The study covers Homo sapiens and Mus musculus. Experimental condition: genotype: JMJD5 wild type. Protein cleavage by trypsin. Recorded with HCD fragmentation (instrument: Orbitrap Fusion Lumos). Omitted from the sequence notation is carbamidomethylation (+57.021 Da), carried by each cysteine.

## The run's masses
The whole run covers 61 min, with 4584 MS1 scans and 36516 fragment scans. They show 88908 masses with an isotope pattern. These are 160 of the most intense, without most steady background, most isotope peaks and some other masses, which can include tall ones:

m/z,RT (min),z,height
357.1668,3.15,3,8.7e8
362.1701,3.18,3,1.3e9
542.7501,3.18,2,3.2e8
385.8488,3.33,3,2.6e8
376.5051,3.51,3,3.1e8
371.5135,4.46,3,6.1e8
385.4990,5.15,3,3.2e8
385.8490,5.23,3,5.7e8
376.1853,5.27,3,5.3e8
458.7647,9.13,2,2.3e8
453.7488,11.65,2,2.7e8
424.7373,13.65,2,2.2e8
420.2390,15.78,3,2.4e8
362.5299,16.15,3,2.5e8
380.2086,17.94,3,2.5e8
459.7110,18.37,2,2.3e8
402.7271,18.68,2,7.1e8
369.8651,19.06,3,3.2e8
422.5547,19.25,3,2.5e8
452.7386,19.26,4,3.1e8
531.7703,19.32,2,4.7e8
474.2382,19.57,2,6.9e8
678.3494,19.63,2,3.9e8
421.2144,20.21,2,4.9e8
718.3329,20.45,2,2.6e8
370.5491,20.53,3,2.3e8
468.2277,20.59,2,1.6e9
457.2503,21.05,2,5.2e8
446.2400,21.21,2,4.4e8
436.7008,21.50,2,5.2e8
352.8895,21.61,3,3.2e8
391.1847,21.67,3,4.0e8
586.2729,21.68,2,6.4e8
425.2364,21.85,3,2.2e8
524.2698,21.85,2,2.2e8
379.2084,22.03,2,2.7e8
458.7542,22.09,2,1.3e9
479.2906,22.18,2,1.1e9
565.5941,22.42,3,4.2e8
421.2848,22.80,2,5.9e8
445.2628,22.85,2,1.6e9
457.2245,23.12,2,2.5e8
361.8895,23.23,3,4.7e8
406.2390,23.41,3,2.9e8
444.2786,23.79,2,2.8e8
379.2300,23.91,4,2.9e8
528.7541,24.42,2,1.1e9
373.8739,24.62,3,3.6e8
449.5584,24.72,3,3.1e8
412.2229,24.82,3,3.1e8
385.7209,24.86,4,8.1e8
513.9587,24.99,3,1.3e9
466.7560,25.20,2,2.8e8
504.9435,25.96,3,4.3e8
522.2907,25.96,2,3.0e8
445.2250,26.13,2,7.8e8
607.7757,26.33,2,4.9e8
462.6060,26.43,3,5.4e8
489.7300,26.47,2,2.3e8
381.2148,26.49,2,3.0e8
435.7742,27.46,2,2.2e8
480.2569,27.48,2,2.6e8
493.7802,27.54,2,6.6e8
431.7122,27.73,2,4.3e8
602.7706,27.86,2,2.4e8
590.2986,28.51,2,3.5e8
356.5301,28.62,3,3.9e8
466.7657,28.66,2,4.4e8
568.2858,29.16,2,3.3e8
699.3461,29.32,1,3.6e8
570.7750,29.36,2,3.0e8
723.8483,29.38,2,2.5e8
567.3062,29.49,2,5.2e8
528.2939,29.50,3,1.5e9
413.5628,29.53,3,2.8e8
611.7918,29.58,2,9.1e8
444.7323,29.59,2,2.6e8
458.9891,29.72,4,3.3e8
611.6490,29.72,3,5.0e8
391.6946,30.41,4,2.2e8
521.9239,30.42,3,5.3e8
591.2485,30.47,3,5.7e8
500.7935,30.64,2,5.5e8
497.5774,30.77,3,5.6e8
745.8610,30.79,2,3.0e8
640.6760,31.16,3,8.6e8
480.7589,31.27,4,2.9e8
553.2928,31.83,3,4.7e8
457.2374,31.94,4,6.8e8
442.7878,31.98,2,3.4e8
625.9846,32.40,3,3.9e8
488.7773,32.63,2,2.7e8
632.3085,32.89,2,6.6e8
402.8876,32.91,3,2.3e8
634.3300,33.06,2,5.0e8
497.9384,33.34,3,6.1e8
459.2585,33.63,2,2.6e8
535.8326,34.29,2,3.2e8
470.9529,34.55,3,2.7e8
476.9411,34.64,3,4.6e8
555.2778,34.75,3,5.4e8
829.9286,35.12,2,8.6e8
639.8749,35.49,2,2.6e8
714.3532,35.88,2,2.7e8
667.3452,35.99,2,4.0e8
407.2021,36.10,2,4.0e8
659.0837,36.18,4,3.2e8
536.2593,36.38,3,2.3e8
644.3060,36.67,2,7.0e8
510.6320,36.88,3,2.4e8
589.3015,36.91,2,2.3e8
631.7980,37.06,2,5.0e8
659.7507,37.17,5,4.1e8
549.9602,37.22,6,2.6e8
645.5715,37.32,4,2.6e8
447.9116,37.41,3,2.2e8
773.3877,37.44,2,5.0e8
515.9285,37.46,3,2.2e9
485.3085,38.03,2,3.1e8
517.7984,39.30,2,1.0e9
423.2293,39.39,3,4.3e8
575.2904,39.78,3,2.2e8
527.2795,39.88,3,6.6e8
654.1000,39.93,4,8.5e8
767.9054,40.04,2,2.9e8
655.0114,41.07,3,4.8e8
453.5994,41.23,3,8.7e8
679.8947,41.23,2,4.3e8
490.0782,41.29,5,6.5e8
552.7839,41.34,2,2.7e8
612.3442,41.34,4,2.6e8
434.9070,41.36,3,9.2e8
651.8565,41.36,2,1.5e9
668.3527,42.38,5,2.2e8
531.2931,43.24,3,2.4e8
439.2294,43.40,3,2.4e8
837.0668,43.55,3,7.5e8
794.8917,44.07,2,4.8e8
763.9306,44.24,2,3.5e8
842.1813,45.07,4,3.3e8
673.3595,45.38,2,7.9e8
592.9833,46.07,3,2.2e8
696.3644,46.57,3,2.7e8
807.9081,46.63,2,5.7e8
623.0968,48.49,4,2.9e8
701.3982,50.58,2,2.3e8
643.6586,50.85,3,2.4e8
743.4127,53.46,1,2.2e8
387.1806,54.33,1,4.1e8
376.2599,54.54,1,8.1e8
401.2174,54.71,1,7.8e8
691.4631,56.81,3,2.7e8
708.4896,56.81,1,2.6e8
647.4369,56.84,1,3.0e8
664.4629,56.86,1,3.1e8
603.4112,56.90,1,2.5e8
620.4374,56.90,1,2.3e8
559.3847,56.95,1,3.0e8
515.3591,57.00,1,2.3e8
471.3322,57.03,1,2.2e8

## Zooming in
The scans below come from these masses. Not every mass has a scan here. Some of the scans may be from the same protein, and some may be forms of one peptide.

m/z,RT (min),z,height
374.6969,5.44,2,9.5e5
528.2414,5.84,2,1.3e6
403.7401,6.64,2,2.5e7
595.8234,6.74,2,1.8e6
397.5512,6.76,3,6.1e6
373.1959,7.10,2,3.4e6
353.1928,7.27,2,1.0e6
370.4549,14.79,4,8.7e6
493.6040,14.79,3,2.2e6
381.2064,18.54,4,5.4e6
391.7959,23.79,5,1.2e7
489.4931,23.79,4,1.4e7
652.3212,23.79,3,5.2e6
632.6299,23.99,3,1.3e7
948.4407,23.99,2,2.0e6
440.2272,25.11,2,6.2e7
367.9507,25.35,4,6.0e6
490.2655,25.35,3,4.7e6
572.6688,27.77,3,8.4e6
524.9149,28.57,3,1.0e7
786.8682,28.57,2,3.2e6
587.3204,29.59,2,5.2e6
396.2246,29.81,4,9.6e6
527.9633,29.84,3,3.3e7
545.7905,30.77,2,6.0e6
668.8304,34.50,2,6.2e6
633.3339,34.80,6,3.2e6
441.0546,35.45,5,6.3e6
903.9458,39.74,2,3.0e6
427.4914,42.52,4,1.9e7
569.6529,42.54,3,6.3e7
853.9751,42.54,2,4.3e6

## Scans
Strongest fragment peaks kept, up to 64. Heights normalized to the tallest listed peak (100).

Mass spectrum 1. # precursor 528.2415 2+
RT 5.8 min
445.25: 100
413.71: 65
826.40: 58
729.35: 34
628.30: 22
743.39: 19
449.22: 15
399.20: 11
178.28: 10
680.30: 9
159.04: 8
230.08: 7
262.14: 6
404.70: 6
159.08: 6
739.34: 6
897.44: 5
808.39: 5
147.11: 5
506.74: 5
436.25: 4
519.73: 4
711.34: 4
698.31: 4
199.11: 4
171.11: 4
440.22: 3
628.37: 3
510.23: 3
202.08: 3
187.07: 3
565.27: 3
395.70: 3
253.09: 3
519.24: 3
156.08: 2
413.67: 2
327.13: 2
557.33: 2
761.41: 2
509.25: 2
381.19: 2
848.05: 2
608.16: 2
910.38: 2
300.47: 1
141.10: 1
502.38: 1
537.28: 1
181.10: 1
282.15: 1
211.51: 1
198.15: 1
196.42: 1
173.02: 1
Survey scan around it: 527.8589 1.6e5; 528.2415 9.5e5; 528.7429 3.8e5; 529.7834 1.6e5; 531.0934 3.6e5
Top hit: [+43.0058]-DAPTTQHDK (very likely)
Annotated peaks:
- 147.11: y1
- 262.14: y2
- 399.20: y3
- 628.30: y5
- 729.35: y6
- 826.40: y7
- 413.71: y7++
- 897.44: y8
- 449.22: y8++
- 159.04: b1
- 230.08: b2
- 327.13: b3
- 381.19: y3-H2O
- 509.25: y4-H2O
- 510.23: y4-NH3
- 711.34: y6-H2O
- 808.39: y7-H2O
- 404.70: y7-H2O++
- 440.22: y8-H2O++
- 202.08: a2
- 519.24: precursor-H2O++
- 519.73: precursor-NH3++
- 171.11: internal PT-CO
- 181.10: internal PT-H2O
- 199.11: internal PT
- 253.09: internal HD
- 565.27: internal PTTQH
- 680.30: internal PTTQHD

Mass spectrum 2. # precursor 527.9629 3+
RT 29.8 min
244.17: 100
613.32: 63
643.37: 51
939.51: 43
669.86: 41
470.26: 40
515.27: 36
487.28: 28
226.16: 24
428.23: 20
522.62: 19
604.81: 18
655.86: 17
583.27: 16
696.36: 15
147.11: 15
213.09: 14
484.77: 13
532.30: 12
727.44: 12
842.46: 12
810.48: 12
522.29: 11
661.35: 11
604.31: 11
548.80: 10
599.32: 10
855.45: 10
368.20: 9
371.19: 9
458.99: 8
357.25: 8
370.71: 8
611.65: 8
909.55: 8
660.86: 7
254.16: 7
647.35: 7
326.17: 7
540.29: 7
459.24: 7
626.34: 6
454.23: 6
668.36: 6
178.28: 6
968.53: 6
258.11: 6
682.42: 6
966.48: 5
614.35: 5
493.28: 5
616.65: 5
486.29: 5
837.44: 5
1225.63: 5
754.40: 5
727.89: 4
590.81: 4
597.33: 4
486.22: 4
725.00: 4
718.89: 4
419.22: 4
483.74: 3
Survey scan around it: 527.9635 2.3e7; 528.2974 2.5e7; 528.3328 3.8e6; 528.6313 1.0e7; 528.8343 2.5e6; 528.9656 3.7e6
Top hit: RPNFKPDIQEIPK (near certain)
Annotated peaks:
- 147.11: y1
- 244.17: y2
- 357.25: y3
- 486.29: y4
- 614.35: y5
- 727.44: y6
- 842.46: y7
- 939.51: y8
- 470.26: y8++
- 254.16: b2
- 368.20: b3
- 515.27: b4
- 643.37: b5
- 370.71: b6++
- 855.45: b7
- 428.23: b7++
- 968.53: b8
- 484.77: b8++
- 548.80: b9++
- 1225.63: b10
- 613.32: b10++
- 669.86: b11++
- 226.16: y2-H2O
- 597.33: y5-NH3
- 655.86: y11-H2O++
- 626.34: b5-NH3
- 837.44: b7-H2O
- 419.22: b7-H2O++
- 540.29: b9-NH3++
- 604.31: b10-H2O++
- 604.81: b10-NH3++
- 660.86: b11-H2O++
- 661.35: b11-NH3++
- 487.28: a4
- 522.29: precursor-NH3+++
- 213.09: internal PD
- 258.11: internal QE
- 326.17: internal PDI
- 371.19: internal IQE
- 454.23: internal PDIQ
- 486.22: internal DIQE
- 583.27: internal PDIQE
- 696.36: internal PDIQEI
- 522.62: precursor-NH3+++ 13C

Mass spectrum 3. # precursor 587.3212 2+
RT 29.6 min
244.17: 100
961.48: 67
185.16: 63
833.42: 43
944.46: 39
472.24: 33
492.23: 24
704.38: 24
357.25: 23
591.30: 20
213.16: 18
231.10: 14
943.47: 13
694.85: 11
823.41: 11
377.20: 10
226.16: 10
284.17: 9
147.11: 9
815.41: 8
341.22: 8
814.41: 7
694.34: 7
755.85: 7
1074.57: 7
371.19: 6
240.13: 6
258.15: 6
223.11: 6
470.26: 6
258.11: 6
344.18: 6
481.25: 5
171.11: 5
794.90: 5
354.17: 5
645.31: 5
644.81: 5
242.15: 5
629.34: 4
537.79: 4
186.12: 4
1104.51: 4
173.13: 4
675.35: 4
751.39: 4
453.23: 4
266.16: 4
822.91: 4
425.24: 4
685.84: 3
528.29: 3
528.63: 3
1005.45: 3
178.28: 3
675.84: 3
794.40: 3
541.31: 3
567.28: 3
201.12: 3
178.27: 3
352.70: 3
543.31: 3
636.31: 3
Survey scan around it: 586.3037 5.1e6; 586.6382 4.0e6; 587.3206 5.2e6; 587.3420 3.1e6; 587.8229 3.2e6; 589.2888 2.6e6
Top hit: VIQELVDTEK (near certain)
Annotated peaks:
- 147.11: y1
- 377.20: y3
- 492.23: y4
- 591.30: y5
- 704.38: y6
- 352.70: y6++
- 833.42: y7
- 961.48: y8
- 481.25: y8++
- 1074.57: y9
- 537.79: y9++
- 213.16: b2
- 341.22: b3
- 470.26: b4
- 258.15: y2-H2O
- 344.18: y6-NH3++
- 815.41: y7-H2O
- 943.47: y8-H2O
- 944.46: y8-NH3
- 472.24: y8-H2O++
- 453.23: b4-NH3
- 185.16: a2
- 231.10: internal TE
- 242.15: internal IQ
- 258.11: internal QE
- 371.19: internal IQE

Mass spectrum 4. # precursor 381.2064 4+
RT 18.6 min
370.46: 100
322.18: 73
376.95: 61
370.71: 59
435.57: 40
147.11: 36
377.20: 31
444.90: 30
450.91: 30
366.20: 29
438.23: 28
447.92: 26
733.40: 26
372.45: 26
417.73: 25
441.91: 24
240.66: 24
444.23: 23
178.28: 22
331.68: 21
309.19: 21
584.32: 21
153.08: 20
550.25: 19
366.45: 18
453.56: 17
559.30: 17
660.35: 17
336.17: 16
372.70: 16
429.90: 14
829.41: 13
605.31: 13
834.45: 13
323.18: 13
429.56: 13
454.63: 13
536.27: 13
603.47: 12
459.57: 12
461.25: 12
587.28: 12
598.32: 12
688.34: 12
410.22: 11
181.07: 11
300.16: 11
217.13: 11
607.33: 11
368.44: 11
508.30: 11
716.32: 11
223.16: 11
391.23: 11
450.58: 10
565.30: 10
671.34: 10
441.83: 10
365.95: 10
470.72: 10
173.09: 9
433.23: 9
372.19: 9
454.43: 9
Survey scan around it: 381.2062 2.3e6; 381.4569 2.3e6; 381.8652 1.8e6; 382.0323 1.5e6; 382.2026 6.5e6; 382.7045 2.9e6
Top hit: [+43.0058]-HIRTHTGERPFK (likely)
Annotated peaks:
- 147.11: y1
- 391.23: y3
- 733.40: y6
- 834.45: y7
- 417.73: y7++
- 447.92: y11+++
- 181.07: b1
- 433.23: b3-NH3
- 671.34: b5-NH3
- 336.17: b5-NH3++
- 829.41: b7-NH3
- 153.08: a1
- 376.95: precursor-NH3++++
- 508.30: internal IRTH
- 377.20: precursor-NH3++++ 13C

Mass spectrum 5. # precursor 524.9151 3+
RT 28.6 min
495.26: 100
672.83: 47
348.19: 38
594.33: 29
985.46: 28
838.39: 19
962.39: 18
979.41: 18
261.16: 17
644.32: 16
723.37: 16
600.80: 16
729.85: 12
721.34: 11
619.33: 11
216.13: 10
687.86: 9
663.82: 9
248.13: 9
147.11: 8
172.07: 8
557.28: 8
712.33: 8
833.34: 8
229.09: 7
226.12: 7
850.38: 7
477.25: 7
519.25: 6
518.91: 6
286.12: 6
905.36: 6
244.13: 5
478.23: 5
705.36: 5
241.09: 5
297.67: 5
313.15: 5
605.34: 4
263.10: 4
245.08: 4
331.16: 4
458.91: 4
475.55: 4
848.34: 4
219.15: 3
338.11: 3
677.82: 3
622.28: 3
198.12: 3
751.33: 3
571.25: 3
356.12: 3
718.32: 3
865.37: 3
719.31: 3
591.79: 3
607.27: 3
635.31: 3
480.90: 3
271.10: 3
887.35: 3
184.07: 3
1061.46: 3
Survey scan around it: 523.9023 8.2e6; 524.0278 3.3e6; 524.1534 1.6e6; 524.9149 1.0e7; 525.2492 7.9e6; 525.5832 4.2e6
Top hit: GGNGSSKFDEVFSNK (near certain)
Annotated peaks:
- 147.11: y1
- 261.16: y2
- 348.19: y3
- 495.26: y4
- 248.13: y4++
- 594.33: y5
- 297.67: y5++
- 723.37: y6
- 838.39: y7
- 985.46: y8
- 557.28: y9++
- 600.80: y10++
- 644.32: y11++
- 672.83: y12++
- 729.85: y13++
- 229.09: b3
- 286.12: b4
- 850.38: b9
- 979.41: b10
- 244.13: y2-NH3
- 331.16: y3-NH3
- 477.25: y4-H2O
- 478.23: y4-NH3
- 705.36: y6-H2O
- 591.79: y10-H2O++
- 635.31: y11-H2O++
- 663.82: y12-H2O++
- 721.34: y13-NH3++
- 356.12: b5-NH3
- 571.25: b7-NH3
- 718.32: b8-NH3
- 833.34: b9-NH3
- 962.39: b10-NH3
- 1061.46: b11-NH3
- 518.91: precursor-H2O+++
- 172.07: internal GN
- 198.12: internal SK-H2O
- 216.13: internal SK
- 245.08: internal DE
- 263.10: internal FD
- 519.25: precursor-H2O+++ 13C

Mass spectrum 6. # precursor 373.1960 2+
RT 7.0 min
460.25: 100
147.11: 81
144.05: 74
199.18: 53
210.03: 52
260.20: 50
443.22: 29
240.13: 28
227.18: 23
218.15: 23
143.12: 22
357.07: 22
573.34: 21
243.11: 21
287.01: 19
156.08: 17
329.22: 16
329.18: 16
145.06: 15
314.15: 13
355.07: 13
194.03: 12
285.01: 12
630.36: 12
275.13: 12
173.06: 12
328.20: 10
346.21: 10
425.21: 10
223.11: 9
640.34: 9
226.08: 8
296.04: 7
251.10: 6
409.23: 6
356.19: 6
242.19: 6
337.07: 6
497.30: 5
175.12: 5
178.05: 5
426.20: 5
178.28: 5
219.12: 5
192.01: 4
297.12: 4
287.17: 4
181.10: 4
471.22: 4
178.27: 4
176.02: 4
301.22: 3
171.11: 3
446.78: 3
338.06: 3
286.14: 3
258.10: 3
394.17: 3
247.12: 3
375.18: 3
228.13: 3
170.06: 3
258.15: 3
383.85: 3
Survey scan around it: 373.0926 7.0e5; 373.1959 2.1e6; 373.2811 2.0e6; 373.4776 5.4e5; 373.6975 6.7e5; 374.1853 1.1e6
Top hit: DGLNQAK (near certain)
Annotated peaks:
- 147.11: y1
- 218.15: y2
- 346.21: y3
- 460.25: y4
- 573.34: y5
- 287.17: y5++
- 630.36: y6
- 173.06: b2
- 286.14: b3
- 328.20: y3-H2O
- 329.18: y3-NH3
- 443.22: y4-NH3
- 145.06: a2
- 258.15: a3
- 314.15: internal NQA
- 356.19: internal LNQ

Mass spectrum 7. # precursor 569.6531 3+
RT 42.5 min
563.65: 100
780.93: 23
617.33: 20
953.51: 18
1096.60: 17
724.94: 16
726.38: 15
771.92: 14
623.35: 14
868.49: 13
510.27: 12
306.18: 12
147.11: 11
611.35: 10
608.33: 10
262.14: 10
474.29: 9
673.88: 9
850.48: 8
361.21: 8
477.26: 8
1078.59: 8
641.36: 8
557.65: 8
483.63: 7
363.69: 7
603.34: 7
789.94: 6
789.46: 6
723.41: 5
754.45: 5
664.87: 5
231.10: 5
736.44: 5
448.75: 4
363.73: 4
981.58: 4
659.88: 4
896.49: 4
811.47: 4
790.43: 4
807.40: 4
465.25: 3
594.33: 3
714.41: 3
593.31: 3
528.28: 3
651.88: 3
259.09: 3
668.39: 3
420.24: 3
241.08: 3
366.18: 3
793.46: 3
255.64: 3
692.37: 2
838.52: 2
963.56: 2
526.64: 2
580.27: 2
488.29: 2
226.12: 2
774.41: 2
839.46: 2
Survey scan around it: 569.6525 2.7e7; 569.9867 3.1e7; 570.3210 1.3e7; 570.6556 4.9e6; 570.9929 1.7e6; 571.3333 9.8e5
Top hit: EELRLLGGLDHIVDK (near certain)
Annotated peaks:
- 147.11: y1
- 262.14: y2
- 361.21: y3
- 474.29: y4
- 611.35: y5
- 306.18: y5++
- 726.38: y6
- 363.69: y6++
- 839.46: y7
- 420.24: y7++
- 896.49: y8
- 448.75: y8++
- 953.51: y9
- 477.26: y9++
- 668.39: y12++
- 724.94: y13++
- 483.63: y13+++
- 789.46: y14++
- 526.64: y14+++
- 259.09: b2
- 528.28: b4
- 641.36: b5
- 754.45: b6
- 811.47: b7
- 868.49: b8
- 981.58: b9
- 1096.60: b10
- 617.33: b11++
- 673.88: b12++
- 723.41: b13++
- 780.93: b14++
- 594.33: y5-NH3
- 659.88: y12-NH3++
- 241.08: b2-H2O
- 510.27: b4-H2O
- 255.64: b4-H2O++
- 623.35: b5-H2O
- 736.44: b6-H2O
- 793.46: b7-H2O
- 850.48: b8-H2O
- 963.56: b9-H2O
- 1078.59: b10-H2O
- 608.33: b11-H2O++
- 664.87: b12-H2O++
- 714.41: b13-H2O++
- 771.92: b14-H2O++
- 231.10: a2
- 563.65: precursor-H2O+++
- 366.18: internal LDH
- 465.25: internal DHIV

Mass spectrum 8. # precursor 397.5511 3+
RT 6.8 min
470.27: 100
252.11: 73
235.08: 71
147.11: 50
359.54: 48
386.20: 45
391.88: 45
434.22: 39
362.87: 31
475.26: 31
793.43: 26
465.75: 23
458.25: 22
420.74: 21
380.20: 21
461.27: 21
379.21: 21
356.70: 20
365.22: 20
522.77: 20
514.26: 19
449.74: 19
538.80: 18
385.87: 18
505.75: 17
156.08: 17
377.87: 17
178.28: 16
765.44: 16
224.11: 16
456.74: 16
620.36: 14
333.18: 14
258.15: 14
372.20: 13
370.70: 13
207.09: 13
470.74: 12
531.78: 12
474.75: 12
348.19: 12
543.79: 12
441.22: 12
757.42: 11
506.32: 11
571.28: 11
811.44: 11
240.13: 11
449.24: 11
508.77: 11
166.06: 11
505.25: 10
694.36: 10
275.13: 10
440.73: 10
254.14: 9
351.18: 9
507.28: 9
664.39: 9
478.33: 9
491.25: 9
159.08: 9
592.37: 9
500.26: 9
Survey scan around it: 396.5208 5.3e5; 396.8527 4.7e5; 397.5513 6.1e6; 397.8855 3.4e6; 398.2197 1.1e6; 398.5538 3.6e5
Top hit: NHVRIHTGEK (near certain)
Annotated peaks:
- 147.11: y1
- 333.18: y3
- 434.22: y4
- 571.28: y5
- 420.74: y7++
- 470.27: y8++
- 538.80: y9++
- 359.54: y9+++
- 252.11: b2
- 351.18: b3
- 507.28: b4
- 254.14: b4++
- 620.36: b5
- 757.42: b6
- 379.21: b6++
- 458.25: b8++
- 522.77: b9++
- 258.15: y2-H2O
- 461.27: y8-H2O++
- 235.08: b2-NH3
- 370.70: b6-NH3++
- 449.24: b8-H2O++
- 449.74: b8-NH3++
- 514.26: b9-NH3++
- 224.11: a2
- 592.37: a5
- 391.88: precursor-NH3+++
- 159.08: internal TG
- 506.32: internal HVRI

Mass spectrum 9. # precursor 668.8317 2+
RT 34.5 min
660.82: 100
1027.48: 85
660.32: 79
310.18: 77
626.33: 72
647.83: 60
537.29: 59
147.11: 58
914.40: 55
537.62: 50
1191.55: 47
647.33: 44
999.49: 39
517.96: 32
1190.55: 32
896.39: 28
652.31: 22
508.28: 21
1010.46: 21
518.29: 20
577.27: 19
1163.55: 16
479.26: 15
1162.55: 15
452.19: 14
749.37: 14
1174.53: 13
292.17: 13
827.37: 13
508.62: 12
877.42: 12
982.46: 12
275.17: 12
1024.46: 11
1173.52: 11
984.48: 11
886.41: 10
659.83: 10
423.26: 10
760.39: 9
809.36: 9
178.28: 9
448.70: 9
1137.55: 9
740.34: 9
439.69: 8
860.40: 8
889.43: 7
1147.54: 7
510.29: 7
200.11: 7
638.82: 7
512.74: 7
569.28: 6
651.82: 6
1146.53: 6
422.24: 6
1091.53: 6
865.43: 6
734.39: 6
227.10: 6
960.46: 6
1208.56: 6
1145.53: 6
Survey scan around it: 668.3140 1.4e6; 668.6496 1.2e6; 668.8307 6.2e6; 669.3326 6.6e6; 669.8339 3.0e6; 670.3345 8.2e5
Top hit: [+43.0058]-RFTEYSSLYK (very likely)
Annotated peaks:
- 147.11: y1
- 310.18: y2
- 423.26: y3
- 510.29: y4
- 760.39: y6
- 889.43: y7
- 1137.55: y9
- 569.28: y9++
- 200.11: b1
- 577.27: b4
- 740.34: b5
- 827.37: b6
- 914.40: b7
- 1027.48: b8
- 1190.55: b9
- 292.17: y2-H2O
- 809.36: b6-H2O
- 896.39: b7-H2O
- 448.70: b7-H2O++
- 1010.46: b8-NH3
- 1173.52: b9-NH3
- 886.41: a7
- 999.49: a8
- 1162.55: a9
- 659.83: precursor-H2O++
- 660.32: precursor-NH3++
- 660.82: precursor-NH3++ 13C
- 1163.55: a9 13C
- 1174.53: b9-NH3 13C
- 1191.55: b9 13C

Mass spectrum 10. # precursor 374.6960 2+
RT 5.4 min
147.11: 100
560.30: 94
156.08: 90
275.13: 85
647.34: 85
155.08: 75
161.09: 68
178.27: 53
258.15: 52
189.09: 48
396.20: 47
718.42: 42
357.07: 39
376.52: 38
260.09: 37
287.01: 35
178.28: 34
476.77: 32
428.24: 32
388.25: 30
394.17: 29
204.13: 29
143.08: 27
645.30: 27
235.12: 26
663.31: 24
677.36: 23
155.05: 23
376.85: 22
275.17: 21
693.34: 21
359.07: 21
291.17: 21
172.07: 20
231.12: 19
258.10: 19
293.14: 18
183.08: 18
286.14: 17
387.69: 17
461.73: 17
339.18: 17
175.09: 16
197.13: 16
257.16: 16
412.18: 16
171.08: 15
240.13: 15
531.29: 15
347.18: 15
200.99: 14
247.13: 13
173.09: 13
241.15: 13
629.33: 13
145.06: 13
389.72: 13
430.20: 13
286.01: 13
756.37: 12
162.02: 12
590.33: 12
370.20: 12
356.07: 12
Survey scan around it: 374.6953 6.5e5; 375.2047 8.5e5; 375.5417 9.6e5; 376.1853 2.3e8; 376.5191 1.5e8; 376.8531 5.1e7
Top hit: TSGDLQK (very likely)
Annotated peaks:
- 147.11: y1
- 275.17: y2
- 388.25: y3
- 560.30: y5
- 647.34: y6
- 189.09: b2
- 257.16: y2-H2O
- 258.15: y2-NH3
- 629.33: y6-H2O
- 171.08: b2-H2O
- 161.09: a2
- 260.09: internal SGD
- 286.14: internal GDL

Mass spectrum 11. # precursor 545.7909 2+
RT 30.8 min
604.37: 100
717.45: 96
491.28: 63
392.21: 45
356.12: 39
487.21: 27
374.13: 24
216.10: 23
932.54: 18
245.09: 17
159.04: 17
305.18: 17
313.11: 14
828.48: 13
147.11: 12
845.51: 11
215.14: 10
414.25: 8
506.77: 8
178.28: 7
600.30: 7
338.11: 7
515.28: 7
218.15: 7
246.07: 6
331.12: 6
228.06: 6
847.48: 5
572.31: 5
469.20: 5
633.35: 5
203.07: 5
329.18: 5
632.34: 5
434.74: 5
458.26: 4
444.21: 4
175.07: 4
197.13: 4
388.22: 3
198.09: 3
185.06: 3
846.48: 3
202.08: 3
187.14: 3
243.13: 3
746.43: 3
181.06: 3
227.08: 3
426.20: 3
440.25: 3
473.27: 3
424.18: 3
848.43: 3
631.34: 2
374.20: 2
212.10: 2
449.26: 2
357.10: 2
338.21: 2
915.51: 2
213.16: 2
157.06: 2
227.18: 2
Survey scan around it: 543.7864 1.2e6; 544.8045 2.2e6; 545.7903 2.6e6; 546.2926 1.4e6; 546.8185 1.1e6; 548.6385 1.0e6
Top hit: [+43.0058]-DSQLIVSSAK (very likely)
Annotated peaks:
- 147.11: y1
- 218.15: y2
- 305.18: y3
- 392.21: y4
- 491.28: y5
- 604.37: y6
- 717.45: y7
- 845.51: y8
- 932.54: y9
- 159.04: b1
- 246.07: b2
- 374.13: b3
- 487.21: b4
- 600.30: b5
- 374.20: y4-H2O
- 473.27: y5-H2O
- 828.48: y8-NH3
- 414.25: y8-H2O++
- 915.51: y9-NH3
- 458.26: y9-NH3++
- 228.06: b2-H2O
- 356.12: b3-H2O
- 357.10: b3-NH3
- 469.20: b4-H2O
- 157.06: internal SS-H2O
- 175.07: internal SS
- 198.09: internal SQ-H2O
- 213.16: internal IV
- 216.10: internal SQ
- 227.18: internal LI
- 329.18: internal SQL

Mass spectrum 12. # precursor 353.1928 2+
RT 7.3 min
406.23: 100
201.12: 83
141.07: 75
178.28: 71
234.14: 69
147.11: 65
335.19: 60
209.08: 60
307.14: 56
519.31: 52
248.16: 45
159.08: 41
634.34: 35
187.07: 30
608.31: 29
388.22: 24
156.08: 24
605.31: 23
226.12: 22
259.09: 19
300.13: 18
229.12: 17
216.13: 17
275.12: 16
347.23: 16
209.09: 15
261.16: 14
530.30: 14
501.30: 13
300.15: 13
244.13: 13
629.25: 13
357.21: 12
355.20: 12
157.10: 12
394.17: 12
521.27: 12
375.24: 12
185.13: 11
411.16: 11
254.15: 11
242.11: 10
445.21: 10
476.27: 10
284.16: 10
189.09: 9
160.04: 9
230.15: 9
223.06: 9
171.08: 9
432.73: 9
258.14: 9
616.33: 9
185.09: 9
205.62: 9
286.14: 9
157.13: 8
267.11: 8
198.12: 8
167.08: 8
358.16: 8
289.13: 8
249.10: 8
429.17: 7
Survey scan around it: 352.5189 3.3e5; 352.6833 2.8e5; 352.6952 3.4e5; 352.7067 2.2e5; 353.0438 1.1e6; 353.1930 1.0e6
Top hit: ADIATSK (near certain)
Annotated peaks:
- 147.11: y1
- 234.14: y2
- 335.19: y3
- 406.23: y4
- 519.31: y5
- 634.34: y6
- 187.07: b2
- 300.15: b3
- 216.13: y2-H2O
- 388.22: y4-H2O
- 501.30: y5-H2O
- 616.33: y6-H2O
- 159.08: a2

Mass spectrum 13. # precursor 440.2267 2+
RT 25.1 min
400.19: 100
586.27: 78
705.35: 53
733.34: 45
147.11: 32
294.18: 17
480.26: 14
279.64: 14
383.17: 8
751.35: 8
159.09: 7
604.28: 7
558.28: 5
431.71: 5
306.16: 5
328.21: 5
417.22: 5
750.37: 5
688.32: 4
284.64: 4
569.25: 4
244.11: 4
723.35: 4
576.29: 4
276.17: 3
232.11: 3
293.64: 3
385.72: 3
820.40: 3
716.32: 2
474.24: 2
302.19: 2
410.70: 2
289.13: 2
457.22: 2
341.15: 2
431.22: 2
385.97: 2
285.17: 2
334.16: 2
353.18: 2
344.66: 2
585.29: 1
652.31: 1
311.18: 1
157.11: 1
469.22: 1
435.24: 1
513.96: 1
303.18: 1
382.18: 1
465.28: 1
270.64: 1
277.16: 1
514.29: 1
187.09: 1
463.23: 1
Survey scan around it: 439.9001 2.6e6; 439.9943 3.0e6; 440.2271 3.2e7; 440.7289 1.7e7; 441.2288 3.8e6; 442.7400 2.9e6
Top hit: RAGDWFK (near certain)
Annotated peaks:
- 147.11: y1
- 294.18: y2
- 480.26: y3
- 652.31: y5
- 723.35: y6
- 285.17: b3
- 400.19: b4
- 586.27: b5
- 293.64: b5++
- 733.34: b6
- 276.17: y2-H2O
- 277.16: y2-NH3
- 463.23: y3-NH3
- 382.18: b4-H2O
- 383.17: b4-NH3
- 569.25: b5-NH3
- 284.64: b5-H2O++
- 716.32: b6-NH3
- 558.28: a5
- 705.35: a6
- 431.22: precursor-H2O++
- 431.71: precursor-NH3++
- 306.16: internal WF-CO
- 334.16: internal WF
- 159.09: imm W

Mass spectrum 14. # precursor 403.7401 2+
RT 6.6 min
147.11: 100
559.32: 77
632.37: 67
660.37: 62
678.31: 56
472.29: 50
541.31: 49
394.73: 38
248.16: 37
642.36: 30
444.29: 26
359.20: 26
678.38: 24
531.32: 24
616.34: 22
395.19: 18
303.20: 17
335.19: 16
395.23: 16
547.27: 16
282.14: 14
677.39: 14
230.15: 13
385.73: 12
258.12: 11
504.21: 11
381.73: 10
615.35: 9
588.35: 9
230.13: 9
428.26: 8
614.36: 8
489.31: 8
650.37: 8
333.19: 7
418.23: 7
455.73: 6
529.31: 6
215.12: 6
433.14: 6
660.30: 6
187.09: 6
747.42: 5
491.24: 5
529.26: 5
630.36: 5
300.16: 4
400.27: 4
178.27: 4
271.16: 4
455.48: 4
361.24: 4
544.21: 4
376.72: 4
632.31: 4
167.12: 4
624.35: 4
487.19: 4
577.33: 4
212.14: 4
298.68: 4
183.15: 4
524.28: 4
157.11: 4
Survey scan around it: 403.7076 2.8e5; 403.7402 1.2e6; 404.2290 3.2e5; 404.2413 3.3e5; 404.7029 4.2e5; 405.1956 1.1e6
Top hit: RTTLSTK (near certain)
Annotated peaks:
- 147.11: y1
- 248.16: y2
- 335.19: y3
- 650.37: y6
- 359.20: b3
- 472.29: b4
- 559.32: b5
- 660.37: b6
- 230.15: y2-H2O
- 541.31: b5-H2O
- 271.16: b5-H2O++
- 642.36: b6-H2O
- 444.29: a4
- 531.32: a5
- 632.37: a6
- 394.73: precursor-H2O++
- 395.23: precursor-NH3++

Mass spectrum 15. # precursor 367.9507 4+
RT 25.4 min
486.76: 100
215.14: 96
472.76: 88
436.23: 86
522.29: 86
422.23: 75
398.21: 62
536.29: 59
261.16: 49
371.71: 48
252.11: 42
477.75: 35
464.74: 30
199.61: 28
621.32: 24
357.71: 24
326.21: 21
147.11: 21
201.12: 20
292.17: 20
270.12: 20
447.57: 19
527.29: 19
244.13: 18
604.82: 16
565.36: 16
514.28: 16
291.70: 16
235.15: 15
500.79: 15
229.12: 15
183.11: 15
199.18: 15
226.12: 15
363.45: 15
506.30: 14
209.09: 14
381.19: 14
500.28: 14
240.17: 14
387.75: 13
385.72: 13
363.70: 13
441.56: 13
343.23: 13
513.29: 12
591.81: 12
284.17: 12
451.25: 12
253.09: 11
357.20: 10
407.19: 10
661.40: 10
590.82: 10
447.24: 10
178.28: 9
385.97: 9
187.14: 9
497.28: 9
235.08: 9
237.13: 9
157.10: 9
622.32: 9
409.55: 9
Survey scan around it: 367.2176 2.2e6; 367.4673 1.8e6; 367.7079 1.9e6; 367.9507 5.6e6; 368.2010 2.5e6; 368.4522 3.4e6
Top hit: [+43.0058]-IRRLCETVHNK (very likely)
Annotated peaks:
- 147.11: y1
- 261.16: y2
- 398.21: y3
- 199.61: y3++
- 497.28: y4
- 157.10: b1
- 235.15: b3++
- 291.70: b4++
- 371.71: b5++
- 436.23: b6++
- 486.76: b7++
- 536.29: b8++
- 604.82: b9++
- 441.56: b10+++
- 244.13: y2-NH3
- 381.19: y3-NH3
- 565.36: b4-NH3
- 477.75: b7-H2O++
- 527.29: b8-H2O++
- 363.45: precursor-H2O++++
- 363.70: precursor-NH3++++
- 183.11: internal TV-H2O
- 201.12: internal TV
- 237.13: internal VH
- 252.11: internal HN

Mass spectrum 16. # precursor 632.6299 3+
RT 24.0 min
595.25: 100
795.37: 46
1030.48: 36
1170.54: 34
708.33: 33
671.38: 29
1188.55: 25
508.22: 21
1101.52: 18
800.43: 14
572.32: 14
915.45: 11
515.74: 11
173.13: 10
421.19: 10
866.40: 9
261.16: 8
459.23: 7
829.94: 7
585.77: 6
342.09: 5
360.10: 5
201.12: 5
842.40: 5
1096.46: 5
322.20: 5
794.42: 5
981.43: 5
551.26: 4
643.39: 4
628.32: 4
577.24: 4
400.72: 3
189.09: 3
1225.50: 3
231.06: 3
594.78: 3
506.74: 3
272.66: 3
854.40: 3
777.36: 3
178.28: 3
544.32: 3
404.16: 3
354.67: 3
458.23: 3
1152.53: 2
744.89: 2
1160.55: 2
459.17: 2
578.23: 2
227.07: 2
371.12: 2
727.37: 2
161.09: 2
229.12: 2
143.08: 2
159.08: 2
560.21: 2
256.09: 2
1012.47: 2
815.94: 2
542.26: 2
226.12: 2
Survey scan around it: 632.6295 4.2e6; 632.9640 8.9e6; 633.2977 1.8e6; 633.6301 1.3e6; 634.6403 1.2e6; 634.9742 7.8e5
Top hit: STNRIVEDDASISSCNK (near certain)
Annotated peaks:
- 261.16: y2
- 421.19: y3
- 508.22: y4
- 595.25: y5
- 708.33: y6
- 354.67: y6++
- 795.37: y7
- 866.40: y8
- 981.43: y9
- 1096.46: y10
- 1225.50: y11
- 854.40: y15++
- 189.09: b2
- 459.23: b4
- 572.32: b5
- 671.38: b6
- 800.43: b7
- 400.72: b7++
- 915.45: b8
- 458.23: b8++
- 1030.48: b9
- 515.74: b9++
- 1101.52: b10
- 551.26: b10++
- 1188.55: b11
- 594.78: b11++
- 404.16: y3-NH3
- 577.24: y5-H2O
- 578.23: y5-NH3
- 777.36: y7-H2O
- 1012.47: b9-H2O
- 506.74: b9-H2O++
- 542.26: b10-H2O++
- 1170.54: b11-H2O
- 585.77: b11-H2O++
- 161.09: a2
- 544.32: a5
- 643.39: a6
- 1160.55: a11
- 159.08: internal AS
- 173.13: internal SI-CO
- 201.12: internal SI
- 229.12: internal VE
- 231.06: internal DD
- 342.09: internal EDD-H2O
- 360.10: internal EDD
- 459.17: internal VEDD

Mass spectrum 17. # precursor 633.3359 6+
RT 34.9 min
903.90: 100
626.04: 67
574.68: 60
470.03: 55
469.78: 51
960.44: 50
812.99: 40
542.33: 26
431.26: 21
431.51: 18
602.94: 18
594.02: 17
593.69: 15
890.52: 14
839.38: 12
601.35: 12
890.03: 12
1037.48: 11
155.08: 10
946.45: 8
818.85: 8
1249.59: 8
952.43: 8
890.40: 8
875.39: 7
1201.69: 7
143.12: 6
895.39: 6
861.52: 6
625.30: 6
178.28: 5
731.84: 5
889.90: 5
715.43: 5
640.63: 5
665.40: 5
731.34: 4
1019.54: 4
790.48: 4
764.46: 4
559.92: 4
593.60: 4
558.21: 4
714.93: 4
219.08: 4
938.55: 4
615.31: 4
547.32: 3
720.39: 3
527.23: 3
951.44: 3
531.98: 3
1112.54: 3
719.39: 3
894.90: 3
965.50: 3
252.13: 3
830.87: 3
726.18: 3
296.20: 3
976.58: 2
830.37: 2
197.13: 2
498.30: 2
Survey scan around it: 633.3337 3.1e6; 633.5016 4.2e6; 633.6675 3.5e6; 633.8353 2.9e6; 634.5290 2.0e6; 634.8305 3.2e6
Top hit: AVYNARHWNHPDSEELPGPPVVKPQSVTVRLSSK (very likely)
Annotated peaks:
- 790.48: y7
- 976.58: y9
- 1201.69: y11
- 601.35: y11++
- 665.40: y12++
- 714.93: y13++
- 764.46: y14++
- 812.99: y15++
- 542.33: y15+++
- 861.52: y16++
- 574.68: y16+++
- 890.03: y17++
- 593.69: y17+++
- 938.55: y18++
- 626.04: y18+++
- 1112.54: b9
- 1249.59: b10
- 625.30: b10++
- 731.34: b12++
- 839.38: b14++
- 559.92: b14+++
- 903.90: b15++
- 602.94: b15+++
- 960.44: b16++
- 640.63: b16+++
- 1037.48: b18++
- 830.37: b14-H2O++
- 894.90: b15-H2O++
- 895.39: b15-NH3++
- 951.44: b16-H2O++
- 143.12: a2
- 155.08: internal PG
- 197.13: internal PV
- 252.13: internal PGP
- 296.20: internal PVV
- 547.32: internal PGPPVV
- 558.21: internal PDSEE
- 594.02: y17+++ 13C
- 715.43: y13++ 13C
- 731.84: b12++ 13C
- 830.87: b14-H2O++ 13C
- 890.52: y17++ 13C

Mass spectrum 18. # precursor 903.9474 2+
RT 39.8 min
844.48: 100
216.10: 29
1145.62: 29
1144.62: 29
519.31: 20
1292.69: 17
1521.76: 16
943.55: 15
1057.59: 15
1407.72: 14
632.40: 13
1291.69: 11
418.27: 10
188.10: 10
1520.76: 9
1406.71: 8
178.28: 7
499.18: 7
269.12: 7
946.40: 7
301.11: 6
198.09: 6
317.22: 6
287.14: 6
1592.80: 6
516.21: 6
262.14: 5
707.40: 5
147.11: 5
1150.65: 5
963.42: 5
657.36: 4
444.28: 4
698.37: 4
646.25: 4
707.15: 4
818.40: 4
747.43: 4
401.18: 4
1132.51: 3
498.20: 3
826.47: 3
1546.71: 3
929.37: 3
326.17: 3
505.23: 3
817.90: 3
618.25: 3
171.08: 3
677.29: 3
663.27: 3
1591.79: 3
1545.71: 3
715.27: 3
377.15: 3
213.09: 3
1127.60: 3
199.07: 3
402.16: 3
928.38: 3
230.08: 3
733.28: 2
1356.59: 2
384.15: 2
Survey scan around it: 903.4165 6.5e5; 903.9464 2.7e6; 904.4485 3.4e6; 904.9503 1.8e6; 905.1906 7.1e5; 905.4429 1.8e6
Top hit: NTANDFSNVPDITTGLK (near certain)
Annotated peaks:
- 147.11: y1
- 317.22: y3
- 418.27: y4
- 519.31: y5
- 632.40: y6
- 747.43: y7
- 844.48: y8
- 943.55: y9
- 1057.59: y10
- 1144.62: y11
- 1291.69: y12
- 1406.71: y13
- 1520.76: y14
- 1591.79: y15
- 216.10: b2
- 287.14: b3
- 401.18: b4
- 516.21: b5
- 663.27: b6
- 963.42: b9
- 826.47: y8-H2O
- 1127.60: y11-NH3
- 198.09: b2-H2O
- 199.07: b2-NH3
- 269.12: b3-H2O
- 384.15: b4-NH3
- 498.20: b5-H2O
- 499.18: b5-NH3
- 646.25: b6-NH3
- 733.28: b7-NH3
- 946.40: b9-NH3
- 188.10: a2
- 213.09: internal PD
- 230.08: internal ND
- 301.11: internal AND
- 326.17: internal PDI
- 377.15: internal NDF
- 402.16: internal TAND
- 1145.62: y11 13C
- 1292.69: y12 13C
- 1407.72: y13 13C
- 1521.76: y14 13C

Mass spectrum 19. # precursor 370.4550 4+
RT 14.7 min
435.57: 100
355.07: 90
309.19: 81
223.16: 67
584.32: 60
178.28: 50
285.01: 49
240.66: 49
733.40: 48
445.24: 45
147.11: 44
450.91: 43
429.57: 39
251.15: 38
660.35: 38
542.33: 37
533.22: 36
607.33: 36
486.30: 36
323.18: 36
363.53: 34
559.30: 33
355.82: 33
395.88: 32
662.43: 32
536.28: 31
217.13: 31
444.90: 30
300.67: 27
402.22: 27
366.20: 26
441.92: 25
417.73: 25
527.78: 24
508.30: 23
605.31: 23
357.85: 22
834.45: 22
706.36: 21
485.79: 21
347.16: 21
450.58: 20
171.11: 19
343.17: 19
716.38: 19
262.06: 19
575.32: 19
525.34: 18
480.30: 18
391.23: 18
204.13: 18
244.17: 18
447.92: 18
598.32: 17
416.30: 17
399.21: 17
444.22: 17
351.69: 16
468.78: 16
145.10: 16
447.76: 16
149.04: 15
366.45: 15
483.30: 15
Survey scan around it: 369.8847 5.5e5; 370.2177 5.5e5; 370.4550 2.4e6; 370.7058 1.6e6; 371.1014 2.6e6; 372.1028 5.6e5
Top hit: HIRTHTGERPFK (near certain)
Annotated peaks:
- 147.11: y1
- 391.23: y3
- 733.40: y6
- 834.45: y7
- 417.73: y7++
- 447.92: y11+++
- 251.15: b2
- 204.13: b3++
- 508.30: b4
- 323.18: b5++
- 402.22: b7++
- 363.53: b9+++
- 395.88: b10+++
- 444.90: b11+++
- 716.38: y6-NH3
- 527.78: y9-H2O++
- 536.28: b9-NH3++
- 223.16: a2
- 480.30: a4
- 366.20: precursor-NH3++++
- 343.17: internal GER
- 444.22: internal TGER
- 366.45: precursor-NH3++++ 13C
- 445.24: b11+++ 13C

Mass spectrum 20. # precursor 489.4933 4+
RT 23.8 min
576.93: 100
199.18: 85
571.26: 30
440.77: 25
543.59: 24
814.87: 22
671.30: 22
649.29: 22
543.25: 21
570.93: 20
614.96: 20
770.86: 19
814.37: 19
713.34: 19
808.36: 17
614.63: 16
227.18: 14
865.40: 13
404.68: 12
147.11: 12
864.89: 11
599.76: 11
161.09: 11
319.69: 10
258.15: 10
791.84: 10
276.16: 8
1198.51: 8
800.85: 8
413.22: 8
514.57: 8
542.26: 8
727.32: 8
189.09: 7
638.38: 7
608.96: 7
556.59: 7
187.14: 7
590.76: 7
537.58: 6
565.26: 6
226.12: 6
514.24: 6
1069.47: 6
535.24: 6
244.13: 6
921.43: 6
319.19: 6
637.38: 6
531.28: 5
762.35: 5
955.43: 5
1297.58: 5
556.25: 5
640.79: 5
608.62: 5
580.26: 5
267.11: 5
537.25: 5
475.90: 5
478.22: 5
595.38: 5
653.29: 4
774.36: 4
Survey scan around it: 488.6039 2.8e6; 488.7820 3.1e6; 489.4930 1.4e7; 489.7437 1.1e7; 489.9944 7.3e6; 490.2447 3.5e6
Top hit: LITSDKVENFHEEHEK (near certain)
Annotated peaks:
- 147.11: y1
- 276.16: y2
- 413.22: y3
- 542.26: y4
- 671.30: y5
- 808.36: y6
- 404.68: y6++
- 955.43: y7
- 478.22: y7++
- 1069.47: y8
- 535.24: y8++
- 1198.51: y9
- 599.76: y9++
- 1297.58: y10
- 649.29: y10++
- 713.34: y11++
- 475.90: y11+++
- 770.86: y12++
- 514.24: y12+++
- 814.37: y13++
- 543.25: y13+++
- 864.89: y14++
- 576.93: y14+++
- 921.43: y15++
- 614.63: y15+++
- 227.18: b2
- 258.15: y2-H2O
- 653.29: y5-H2O
- 590.76: y9-H2O++
- 762.35: y12-NH3++
- 199.18: a2
- 161.09: internal TS-CO
- 189.09: internal TS
- 244.13: internal DK
- 267.11: internal HE
- 514.57: y12+++ 13C
- 543.59: y13+++ 13C
- 614.96: y15+++ 13C
- 814.87: y13++ 13C
- 865.40: y14++ 13C

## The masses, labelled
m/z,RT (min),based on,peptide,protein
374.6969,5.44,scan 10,TSGDLQK,ZNF143 (or a close relative)
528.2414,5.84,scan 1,[+43.0058]-DAPTTQHDK,WAPL
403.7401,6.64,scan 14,RTTLSTK,WAPL
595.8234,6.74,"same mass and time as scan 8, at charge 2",NHVRIHTGEK,ZNF143 (or a close relative)
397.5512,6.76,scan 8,NHVRIHTGEK,ZNF143 (or a close relative)
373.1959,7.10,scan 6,DGLNQAK,WAPL
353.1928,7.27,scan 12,ADIATSK,WAPL
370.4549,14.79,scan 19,HIRTHTGERPFK,ZNF143
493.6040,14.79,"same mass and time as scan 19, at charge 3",HIRTHTGERPFK,ZNF143
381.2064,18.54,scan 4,[+43.0058]-HIRTHTGERPFK (uncertain),"ZNF143, if the peptide is right"
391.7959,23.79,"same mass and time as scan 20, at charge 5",LITSDKVENFHEEHEK,WAPL
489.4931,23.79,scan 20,LITSDKVENFHEEHEK,WAPL
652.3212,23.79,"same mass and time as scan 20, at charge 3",LITSDKVENFHEEHEK,WAPL
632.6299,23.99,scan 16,STNRIVEDDASISSCNK,WAPL
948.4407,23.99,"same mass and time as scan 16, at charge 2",STNRIVEDDASISSCNK,WAPL
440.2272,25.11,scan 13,RAGDWFK,WAPL
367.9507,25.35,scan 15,[+43.0058]-IRRLCETVHNK,WAPL
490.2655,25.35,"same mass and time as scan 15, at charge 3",[+43.0058]-IRRLCETVHNK,WAPL
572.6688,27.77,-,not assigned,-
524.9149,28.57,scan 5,GGNGSSKFDEVFSNK,WAPL
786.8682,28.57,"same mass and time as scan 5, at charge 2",GGNGSSKFDEVFSNK,WAPL
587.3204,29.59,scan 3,VIQELVDTEK,TIAM2
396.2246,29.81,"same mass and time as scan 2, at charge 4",RPNFKPDIQEIPK,WAPL
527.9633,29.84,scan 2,RPNFKPDIQEIPK,WAPL
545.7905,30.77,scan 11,[+43.0058]-DSQLIVSSAK,WAPL
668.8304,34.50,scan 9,[+43.0058]-RFTEYSSLYK,ZNF143 (or a close relative)
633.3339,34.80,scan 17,AVYNARHWNHPDSEELPGPPVVKPQSVTVRLSSK,WAPL
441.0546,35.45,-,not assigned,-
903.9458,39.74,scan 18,NTANDFSNVPDITTGLK,TIAM2
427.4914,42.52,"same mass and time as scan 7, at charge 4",EELRLLGGLDHIVDK,WAPL
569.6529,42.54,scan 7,EELRLLGGLDHIVDK,WAPL
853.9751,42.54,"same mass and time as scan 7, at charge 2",EELRLLGGLDHIVDK,WAPL

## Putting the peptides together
- Scans 1, 2, 5, 6, 7, 11, 12, 13, 14, 15, 16, 17 and 20: 13 peptides of Wings apart-like protein homolog (WAPL, Q7Z5K2). These scans cover residues 13-34, 48-60, 146-178, 332-338, 402-408, 553-586, 772-782, 806-827, 877-886 and 1060-1068 of its 1190 residues.
- Scans 3 and 18: 2 peptides of Rho guanine nucleotide exchange factor TIAM2 (TIAM2, Q8IVF5). These scans cover residues 1018-1034 and 1103-1112 of its 1701 residues.
- Scans 8, 9, 10 and 19: 4 peptides of Zinc finger protein 143 (ZNF143, P52747). These scans cover residues 310-328, 376-385 and 397-406 of its 638 residues. 3 of the peptides could also come from a close relative. Scan 4 may belong here too.